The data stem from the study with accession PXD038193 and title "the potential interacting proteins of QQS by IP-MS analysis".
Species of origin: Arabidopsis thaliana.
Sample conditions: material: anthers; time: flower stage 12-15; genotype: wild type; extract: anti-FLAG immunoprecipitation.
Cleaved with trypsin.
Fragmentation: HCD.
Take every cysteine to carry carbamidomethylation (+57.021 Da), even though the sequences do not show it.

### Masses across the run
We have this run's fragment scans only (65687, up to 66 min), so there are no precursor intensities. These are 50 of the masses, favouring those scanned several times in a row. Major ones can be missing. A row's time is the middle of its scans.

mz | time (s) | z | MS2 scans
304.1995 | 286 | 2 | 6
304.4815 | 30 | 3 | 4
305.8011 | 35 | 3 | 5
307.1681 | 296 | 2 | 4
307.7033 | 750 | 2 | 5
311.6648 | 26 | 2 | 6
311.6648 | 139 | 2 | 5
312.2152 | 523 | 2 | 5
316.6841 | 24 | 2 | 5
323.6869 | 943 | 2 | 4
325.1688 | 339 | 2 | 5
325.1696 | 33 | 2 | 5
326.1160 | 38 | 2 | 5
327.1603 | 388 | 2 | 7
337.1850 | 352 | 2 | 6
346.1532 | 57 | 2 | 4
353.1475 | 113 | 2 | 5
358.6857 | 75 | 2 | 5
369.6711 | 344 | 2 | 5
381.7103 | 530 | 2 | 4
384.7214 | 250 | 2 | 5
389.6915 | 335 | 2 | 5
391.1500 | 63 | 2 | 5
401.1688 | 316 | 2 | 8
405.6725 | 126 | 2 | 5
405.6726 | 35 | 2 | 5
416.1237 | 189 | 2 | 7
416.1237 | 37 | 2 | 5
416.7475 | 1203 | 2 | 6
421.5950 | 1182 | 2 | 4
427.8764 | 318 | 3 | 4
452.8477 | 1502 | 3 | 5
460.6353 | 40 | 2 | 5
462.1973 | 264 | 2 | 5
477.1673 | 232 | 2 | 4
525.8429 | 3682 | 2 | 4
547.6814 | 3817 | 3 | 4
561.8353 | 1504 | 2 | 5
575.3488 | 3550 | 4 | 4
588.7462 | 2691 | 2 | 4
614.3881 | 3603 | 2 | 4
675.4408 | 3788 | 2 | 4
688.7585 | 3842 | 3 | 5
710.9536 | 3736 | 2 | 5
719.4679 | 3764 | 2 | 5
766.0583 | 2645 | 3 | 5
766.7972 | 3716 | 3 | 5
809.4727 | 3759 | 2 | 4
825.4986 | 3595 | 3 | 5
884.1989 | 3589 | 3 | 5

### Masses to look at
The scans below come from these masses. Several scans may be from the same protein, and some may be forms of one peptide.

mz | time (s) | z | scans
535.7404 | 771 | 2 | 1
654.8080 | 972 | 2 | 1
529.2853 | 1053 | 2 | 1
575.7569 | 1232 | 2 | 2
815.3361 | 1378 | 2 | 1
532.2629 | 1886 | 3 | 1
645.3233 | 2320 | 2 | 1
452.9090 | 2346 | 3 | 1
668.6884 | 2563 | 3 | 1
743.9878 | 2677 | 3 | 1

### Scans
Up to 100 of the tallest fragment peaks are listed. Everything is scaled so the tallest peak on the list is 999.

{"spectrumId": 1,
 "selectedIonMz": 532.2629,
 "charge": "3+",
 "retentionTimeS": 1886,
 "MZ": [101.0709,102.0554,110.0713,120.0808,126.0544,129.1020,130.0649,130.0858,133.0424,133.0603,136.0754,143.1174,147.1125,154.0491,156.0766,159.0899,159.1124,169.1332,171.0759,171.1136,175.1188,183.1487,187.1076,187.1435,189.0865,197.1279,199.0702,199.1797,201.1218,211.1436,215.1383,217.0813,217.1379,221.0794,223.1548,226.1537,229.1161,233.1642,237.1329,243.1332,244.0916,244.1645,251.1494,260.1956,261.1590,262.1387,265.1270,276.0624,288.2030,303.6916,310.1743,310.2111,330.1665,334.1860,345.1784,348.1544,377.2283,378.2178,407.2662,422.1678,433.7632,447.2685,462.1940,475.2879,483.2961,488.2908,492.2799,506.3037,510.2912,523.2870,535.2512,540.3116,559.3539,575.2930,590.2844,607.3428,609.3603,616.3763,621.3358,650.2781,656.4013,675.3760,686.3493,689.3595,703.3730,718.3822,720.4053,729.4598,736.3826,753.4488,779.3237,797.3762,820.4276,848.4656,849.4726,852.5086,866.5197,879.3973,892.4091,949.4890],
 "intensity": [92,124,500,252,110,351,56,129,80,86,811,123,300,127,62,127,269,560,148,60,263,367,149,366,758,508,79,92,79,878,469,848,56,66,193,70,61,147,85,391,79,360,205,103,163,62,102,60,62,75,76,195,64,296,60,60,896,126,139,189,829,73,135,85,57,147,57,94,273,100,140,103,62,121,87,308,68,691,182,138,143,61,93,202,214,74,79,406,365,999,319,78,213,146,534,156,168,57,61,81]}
Peptide: KLPSNYIEDICDK (probable)
Ion assignments:
102.06 → E immonium
129.10 → y1-H2O
130.09 → y1-NH3
133.04 → C(cam) immonium
136.08 → Y immonium
147.11 → y1
262.14 → y2
422.17 → y3
523.29 → b5-NH3
535.25 → y4
540.31 → b5
650.28 → y5
675.38 → a6
686.35 → b6-NH3
703.37 → b6
779.32 → y6
892.41 → y7

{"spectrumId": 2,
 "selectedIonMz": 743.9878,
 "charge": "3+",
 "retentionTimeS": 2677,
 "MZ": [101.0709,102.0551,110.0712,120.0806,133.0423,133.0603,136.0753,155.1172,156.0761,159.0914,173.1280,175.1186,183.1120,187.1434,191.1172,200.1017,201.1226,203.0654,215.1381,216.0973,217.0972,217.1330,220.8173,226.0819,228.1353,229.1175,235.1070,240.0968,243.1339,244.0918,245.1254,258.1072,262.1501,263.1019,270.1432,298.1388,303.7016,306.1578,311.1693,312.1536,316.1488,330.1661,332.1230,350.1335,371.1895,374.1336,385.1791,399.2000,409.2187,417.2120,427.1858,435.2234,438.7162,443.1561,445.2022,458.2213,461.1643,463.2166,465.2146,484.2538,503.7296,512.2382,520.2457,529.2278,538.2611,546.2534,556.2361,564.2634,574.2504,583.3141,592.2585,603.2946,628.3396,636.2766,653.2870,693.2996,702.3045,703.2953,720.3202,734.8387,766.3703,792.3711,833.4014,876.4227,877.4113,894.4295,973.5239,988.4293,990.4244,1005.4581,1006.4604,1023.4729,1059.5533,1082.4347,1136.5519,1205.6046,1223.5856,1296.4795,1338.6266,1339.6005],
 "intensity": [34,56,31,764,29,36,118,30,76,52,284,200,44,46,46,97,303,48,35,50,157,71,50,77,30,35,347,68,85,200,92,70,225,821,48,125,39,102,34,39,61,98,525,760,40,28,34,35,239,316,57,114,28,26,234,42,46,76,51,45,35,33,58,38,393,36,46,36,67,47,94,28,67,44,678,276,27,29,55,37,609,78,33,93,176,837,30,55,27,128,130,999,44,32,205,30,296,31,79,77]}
Peptide: ENIPFYGIDCNDVGTNDMR (probable)
Ion assignments:
102.06 → a1
120.08 → F immonium
133.04 → C(cam) immonium
136.08 → Y immonium
175.12 → y1
216.10 → a2
226.08 → b2-H2O
244.09 → b2
306.16 → y2
445.20 → y8-H2O^2+
636.28 → y5
693.30 → y6
792.37 → y7
1296.48 → y11
Probably co-isolated: FDSLEQLDEFSR, 2+, precursor 743.35. Ions: y2 262.15, b2 263.10, b3 350.13, y3 409.22, b4 463.22, y4 538.26, b5 592.26, y5 653.29, b6 720.32, y6 766.37, b7 833.40, y7 894.43, y8 1023.47, y9 1136.55, y10 1223.59

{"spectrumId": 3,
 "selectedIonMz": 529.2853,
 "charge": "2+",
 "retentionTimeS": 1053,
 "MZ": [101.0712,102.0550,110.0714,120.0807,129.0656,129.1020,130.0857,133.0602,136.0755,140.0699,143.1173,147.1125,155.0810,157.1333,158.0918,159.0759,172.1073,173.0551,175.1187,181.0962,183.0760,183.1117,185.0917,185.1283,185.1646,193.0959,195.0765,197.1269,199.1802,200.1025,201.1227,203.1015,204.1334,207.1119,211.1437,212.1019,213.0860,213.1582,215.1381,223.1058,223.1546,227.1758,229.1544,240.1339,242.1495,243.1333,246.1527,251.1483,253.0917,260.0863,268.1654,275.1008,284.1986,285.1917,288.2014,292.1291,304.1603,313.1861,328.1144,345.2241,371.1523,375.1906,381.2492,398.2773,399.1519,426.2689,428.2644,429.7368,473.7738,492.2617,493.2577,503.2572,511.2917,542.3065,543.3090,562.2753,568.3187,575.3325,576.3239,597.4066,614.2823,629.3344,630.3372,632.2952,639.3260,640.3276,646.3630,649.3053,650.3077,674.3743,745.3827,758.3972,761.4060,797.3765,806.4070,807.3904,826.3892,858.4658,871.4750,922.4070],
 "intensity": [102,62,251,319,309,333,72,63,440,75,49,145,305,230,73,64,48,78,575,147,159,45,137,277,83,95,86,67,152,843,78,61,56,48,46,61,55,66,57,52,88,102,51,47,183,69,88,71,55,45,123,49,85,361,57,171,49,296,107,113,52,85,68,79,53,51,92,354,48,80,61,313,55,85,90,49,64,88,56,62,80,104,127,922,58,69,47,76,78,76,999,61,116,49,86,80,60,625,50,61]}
Peptide: AGALLEQAER (secure)
Ion assignments:
101.07 → a2
102.06 → E immonium
129.07 → b2
158.09 → y1-NH3
172.11 → a3
175.12 → y1
200.10 → b3
242.15 → internal GAL
285.19 → a4
304.16 → y2
313.19 → b4
398.28 → a5
426.27 → b5
429.74 → y7^2+
503.26 → y4
614.28 → y5-H2O
632.30 → y5
745.38 → y6
858.47 → y7

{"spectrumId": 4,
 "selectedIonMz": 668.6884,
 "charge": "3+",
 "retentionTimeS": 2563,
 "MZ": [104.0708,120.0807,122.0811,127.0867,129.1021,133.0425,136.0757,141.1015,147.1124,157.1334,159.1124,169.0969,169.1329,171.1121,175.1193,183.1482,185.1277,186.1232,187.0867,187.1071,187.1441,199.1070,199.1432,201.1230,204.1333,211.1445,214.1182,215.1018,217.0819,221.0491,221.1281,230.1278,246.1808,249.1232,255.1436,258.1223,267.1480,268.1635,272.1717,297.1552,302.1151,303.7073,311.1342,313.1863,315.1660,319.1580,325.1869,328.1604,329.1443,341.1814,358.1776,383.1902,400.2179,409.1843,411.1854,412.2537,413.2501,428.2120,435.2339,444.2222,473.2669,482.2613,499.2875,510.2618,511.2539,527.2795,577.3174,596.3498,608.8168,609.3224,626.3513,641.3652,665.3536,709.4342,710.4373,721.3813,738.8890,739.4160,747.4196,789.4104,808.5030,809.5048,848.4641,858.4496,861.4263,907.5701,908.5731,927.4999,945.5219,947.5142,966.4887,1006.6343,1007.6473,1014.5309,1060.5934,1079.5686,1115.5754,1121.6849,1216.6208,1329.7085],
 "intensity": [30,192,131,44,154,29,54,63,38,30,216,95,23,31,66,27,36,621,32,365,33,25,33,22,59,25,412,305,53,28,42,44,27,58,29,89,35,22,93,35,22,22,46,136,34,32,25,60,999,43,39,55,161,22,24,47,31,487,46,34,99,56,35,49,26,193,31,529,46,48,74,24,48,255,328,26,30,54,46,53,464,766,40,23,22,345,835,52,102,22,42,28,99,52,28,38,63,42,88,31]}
Peptide: NVNVTFLTTSSTHNSILR (secure)
Ion assignments:
120.08 → F immonium
175.12 → y1
186.12 → a2
214.12 → b2
311.13 → b3-NH3
328.16 → b3
510.26 → b5-H2O
511.25 → b5-NH3
608.82 → y11^2+
609.32 → y11^2+ iso1
665.35 → y12^2+
738.89 → y13^2+
739.42 → y6
789.41 → y14^2+
927.50 → y8
1014.53 → y9
1115.58 → y10
1216.62 → y11
1329.71 → y12
Probably co-isolated: DVNVVVIPAGVPR, 2+, precursor 667.89. Ions: b2 215.10, y2 272.17, b3 329.14, b4 428.21, b5 527.28, y6 596.35, b6 626.35, y7 709.43, y8 808.50, y9 907.57, y10 1006.63

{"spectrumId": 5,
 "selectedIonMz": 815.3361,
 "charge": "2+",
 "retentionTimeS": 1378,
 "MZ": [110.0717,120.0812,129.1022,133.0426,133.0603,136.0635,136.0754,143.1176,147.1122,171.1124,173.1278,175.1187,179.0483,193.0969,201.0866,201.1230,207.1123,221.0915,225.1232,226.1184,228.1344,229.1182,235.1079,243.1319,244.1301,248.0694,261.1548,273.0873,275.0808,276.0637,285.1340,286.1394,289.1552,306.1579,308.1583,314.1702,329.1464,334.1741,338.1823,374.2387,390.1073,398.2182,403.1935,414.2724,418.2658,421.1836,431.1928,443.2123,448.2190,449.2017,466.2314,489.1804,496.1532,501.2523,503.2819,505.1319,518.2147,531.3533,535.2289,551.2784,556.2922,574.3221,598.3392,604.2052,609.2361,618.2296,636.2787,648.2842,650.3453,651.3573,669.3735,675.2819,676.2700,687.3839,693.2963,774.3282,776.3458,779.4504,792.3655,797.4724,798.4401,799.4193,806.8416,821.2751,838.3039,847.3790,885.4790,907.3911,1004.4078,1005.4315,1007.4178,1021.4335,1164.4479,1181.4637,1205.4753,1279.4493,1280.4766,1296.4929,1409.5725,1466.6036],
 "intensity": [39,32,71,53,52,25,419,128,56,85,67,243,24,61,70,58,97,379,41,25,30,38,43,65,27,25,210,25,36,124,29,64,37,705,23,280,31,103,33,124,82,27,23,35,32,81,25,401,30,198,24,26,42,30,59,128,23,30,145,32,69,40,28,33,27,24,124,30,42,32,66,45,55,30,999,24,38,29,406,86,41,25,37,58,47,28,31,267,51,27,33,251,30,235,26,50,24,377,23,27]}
Relative to scan 2, this peptide measures about 600.28 Da lighter. Shared peaks include scan 2's y1, y2, y5, y6, y7 and y11.
Peptide: YGIDCNDVGTNDMR (secure)
Ion assignments:
133.04 → C(cam) immonium
136.08 → Y immonium
143.12 → internal GI-CO
171.11 → internal GI
175.12 → y1
193.10 → a2
201.12 → internal ID-CO
221.09 → b2
229.12 → internal ID
248.07 → internal DC-CO
275.08 → internal CN
276.06 → internal DC
286.14 → internal GID
306.16 → y2
329.15 → internal NDV
334.17 → b3
390.11 → internal DCN
421.18 → y3
431.19 → b4-H2O
449.20 → b4
505.13 → internal DCND
535.23 → y4
609.24 → b5
636.28 → y5
675.28 → y6-H2O
676.27 → y6-NH3
693.30 → y6
792.37 → y7
821.28 → b7-NH3
838.30 → b7
907.39 → y8
1004.41 → y9-NH3
1021.43 → y9
1164.45 → y10-NH3
1181.46 → y10
1296.49 → y11
1409.57 → y12
1466.60 → y13

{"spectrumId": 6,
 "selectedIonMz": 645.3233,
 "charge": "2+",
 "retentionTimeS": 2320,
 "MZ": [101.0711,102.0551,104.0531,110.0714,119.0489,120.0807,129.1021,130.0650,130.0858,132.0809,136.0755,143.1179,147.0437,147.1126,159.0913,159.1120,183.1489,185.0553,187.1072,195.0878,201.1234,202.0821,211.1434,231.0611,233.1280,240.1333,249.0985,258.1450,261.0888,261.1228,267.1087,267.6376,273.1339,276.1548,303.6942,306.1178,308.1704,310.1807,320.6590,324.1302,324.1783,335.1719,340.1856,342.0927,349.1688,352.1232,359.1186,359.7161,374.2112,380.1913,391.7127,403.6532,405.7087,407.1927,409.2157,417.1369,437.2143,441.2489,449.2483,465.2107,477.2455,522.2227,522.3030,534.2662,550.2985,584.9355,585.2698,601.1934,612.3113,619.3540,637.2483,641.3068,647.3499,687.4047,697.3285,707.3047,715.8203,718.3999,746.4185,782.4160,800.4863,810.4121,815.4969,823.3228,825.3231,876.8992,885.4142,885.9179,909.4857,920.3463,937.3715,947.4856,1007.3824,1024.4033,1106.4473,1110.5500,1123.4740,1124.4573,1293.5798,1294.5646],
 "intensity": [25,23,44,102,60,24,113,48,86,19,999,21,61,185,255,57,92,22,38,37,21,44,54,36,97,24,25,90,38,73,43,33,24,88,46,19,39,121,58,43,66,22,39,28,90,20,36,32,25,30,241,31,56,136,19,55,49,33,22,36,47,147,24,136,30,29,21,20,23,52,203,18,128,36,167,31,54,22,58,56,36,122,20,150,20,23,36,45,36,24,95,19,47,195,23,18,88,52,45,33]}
Peptide: DDQMIEVAAGLK (probable)
Ion assignments:
101.07 → Q immonium
102.06 → E immonium
104.05 → M immonium
129.10 → y1-H2O
130.09 → y1-NH3
147.11 → y1
231.06 → b2
342.09 → b3-NH3
359.12 → b3
687.40 → y7
800.49 → y8
Probably co-isolated: YPIEHGIVSNWDDMEK, 3+, precursor 644.96. Ions: b2 261.12, y2 276.15, y3 407.19, y4 522.22, y5 637.25, b6 697.33, b7 810.41, y6 823.32, b8 909.49, y7 937.37, y8 1024.40, b10 1110.55, y9 1123.47, y11 1293.58

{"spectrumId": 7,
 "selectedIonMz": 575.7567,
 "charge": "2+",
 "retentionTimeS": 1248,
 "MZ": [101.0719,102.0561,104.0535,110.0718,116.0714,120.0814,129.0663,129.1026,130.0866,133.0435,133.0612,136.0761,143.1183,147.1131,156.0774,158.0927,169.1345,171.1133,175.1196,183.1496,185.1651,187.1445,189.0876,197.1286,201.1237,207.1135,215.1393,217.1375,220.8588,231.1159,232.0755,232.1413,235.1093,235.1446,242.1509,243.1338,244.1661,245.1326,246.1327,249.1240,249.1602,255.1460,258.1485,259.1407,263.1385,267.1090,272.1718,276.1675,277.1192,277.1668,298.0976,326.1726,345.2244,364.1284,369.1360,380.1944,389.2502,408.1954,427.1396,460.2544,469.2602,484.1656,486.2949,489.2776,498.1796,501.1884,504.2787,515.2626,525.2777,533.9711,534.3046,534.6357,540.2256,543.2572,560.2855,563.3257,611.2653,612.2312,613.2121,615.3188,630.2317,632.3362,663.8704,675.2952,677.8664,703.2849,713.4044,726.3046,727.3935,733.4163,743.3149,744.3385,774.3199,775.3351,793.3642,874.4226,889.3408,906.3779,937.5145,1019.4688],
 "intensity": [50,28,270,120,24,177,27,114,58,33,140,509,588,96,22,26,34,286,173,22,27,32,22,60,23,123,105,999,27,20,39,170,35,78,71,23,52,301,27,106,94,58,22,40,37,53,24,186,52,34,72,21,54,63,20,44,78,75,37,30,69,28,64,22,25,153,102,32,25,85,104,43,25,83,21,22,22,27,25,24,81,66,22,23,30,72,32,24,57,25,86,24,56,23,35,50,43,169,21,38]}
Peptide: MLYIEHCAN (secure)
Ion assignments:
102.06 → E immonium
104.05 → M immonium
110.07 → H immonium
133.04 → C(cam) immonium
133.06 → y1
136.08 → Y immonium
217.14 → a2
245.13 → b2
364.13 → y3
369.14 → internal HCA
380.19 → internal IEH
408.20 → b3
427.14 → internal EHC
484.17 → y4-NH3
498.18 → internal EHCA
501.19 → y4
540.23 → internal IEHC
543.26 → internal YIEH
630.23 → y5
743.31 → y6
906.38 → y7
1019.47 → y8

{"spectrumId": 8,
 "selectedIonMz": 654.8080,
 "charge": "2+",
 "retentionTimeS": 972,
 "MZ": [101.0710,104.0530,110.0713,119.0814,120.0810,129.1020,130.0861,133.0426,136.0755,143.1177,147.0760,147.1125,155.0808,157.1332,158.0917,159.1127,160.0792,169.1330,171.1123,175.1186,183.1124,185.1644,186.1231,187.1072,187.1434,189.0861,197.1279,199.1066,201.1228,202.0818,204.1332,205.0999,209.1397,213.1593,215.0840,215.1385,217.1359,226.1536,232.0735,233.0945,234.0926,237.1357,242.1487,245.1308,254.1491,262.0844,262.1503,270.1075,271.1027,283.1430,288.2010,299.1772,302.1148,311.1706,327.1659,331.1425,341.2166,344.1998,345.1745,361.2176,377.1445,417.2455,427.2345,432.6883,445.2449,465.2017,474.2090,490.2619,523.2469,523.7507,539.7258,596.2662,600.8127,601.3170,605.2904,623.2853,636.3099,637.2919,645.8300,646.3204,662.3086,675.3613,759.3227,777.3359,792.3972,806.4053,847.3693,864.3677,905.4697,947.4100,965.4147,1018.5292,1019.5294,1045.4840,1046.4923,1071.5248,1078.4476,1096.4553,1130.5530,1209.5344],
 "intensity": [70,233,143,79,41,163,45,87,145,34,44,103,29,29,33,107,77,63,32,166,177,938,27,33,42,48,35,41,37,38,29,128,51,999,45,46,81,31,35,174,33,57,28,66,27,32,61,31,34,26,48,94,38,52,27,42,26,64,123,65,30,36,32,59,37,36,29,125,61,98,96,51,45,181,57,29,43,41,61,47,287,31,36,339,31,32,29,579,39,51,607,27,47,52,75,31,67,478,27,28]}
Peptide: no confident match

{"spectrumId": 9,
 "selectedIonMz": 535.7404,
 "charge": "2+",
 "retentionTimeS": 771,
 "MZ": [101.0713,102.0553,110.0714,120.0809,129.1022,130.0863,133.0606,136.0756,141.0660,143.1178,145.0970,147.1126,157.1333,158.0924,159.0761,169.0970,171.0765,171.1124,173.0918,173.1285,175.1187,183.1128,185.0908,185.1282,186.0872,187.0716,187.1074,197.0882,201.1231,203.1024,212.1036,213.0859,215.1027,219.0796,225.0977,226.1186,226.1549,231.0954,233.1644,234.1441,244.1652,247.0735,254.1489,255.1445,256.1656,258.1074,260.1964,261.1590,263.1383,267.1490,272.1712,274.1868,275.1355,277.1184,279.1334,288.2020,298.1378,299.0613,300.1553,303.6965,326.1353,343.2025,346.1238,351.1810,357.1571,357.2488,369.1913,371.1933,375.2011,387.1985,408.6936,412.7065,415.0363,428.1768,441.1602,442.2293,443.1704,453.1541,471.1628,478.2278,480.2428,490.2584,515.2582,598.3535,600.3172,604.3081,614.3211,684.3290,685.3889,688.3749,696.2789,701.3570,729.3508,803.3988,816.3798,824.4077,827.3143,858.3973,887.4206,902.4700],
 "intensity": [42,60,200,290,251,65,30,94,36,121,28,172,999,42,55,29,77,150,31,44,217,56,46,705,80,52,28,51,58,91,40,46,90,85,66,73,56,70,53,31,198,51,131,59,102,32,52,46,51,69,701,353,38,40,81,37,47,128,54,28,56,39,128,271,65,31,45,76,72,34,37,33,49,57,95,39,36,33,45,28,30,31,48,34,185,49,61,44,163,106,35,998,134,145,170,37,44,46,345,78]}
Peptide: DMSHPQMPK (probable)
Ion assignments:
101.07 → Q immonium
110.07 → H immonium
129.10 → y1-H2O
130.09 → y1-NH3
147.11 → y1
219.08 → a2
226.15 → y2-H2O
244.17 → y2
247.07 → b2
369.19 → y6^2+
375.20 → y3
412.71 → y7^2+
443.17 → a4
453.15 → b4-H2O
471.16 → b4
478.23 → y8^2+
600.32 → y5
696.28 → b6
824.41 → y7
827.31 → b7

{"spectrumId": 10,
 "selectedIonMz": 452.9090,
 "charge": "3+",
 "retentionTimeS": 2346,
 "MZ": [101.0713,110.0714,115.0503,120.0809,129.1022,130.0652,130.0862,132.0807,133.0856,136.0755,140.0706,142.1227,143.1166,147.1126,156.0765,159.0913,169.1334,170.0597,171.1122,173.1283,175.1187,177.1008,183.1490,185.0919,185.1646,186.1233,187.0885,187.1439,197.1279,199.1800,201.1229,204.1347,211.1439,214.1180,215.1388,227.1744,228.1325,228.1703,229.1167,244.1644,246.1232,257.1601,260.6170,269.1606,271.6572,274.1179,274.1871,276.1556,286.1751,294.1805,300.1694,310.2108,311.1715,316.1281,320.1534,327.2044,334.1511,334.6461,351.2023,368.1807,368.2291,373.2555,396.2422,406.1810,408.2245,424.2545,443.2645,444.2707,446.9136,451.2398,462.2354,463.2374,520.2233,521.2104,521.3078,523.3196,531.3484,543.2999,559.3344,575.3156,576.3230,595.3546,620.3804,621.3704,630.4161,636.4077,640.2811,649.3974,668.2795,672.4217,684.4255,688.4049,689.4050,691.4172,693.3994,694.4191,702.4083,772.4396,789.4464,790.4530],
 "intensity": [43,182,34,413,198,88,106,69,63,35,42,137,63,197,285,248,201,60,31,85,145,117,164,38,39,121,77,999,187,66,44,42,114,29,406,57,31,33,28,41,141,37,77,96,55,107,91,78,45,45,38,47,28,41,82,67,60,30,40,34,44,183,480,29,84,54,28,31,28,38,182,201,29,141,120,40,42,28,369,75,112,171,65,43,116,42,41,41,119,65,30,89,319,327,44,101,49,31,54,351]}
Peptide: QTGHNFLWVVR (secure)
Ion assignments:
101.07 → a1
110.07 → H immonium
120.08 → F immonium
159.09 → W immonium
175.12 → y1
257.16 → y2-NH3
260.62 → b5-H2O^2+
271.66 → y4-NH3^2+
274.19 → y2
334.15 → b6-H2O^2+
334.65 → b6-NH3^2+
373.26 → y3
406.18 → b4-H2O
520.22 → b5-H2O
521.21 → b5-NH3
559.33 → y4
668.28 → b6-NH3
672.42 → y5
Probably co-isolated: TLAVLGFGK, 2+, precursor 453.28. Ions: y1 147.11, y2 204.13, b2 215.14, b3 286.18, y3 351.20, y4 408.22, y5 521.31, y6 620.38, y7 691.42

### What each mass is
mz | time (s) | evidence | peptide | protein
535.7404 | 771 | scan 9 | DMSHPQMPK | CCT5
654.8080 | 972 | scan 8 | unlabelled | -
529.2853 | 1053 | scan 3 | AGALLEQAER | CCT5
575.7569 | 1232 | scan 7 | MLYIEHCAN | CCT5
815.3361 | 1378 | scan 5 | YGIDCNDVGTNDMR | CCT5
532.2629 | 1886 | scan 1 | KLPSNYIEDICDK | UGT74D1
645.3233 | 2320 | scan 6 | DDQMIEVAAGLK | UGT74D1
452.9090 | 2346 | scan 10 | QTGHNFLWVVR | UGT74D1
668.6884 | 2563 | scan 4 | NVNVTFLTTSSTHNSILR | UGT74D1
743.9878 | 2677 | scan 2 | ENIPFYGIDCNDVGTNDMR | CCT5

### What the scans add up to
- Scans 1, 4, 6 and 10: 4 peptides of UDP-glycosyltransferase 74D1 (UGT74D1, Q9SKC5). These scans cover residues 34-51, 285-307 and 313-325 of its 456 residues.
- Scans 2, 3, 5, 7 and 9: 5 peptides of T-complex protein 1 subunit epsilon (CCT5, O04450). These scans cover residues 109-118, 229-237, 367-375 and 480-498 of its 535 residues.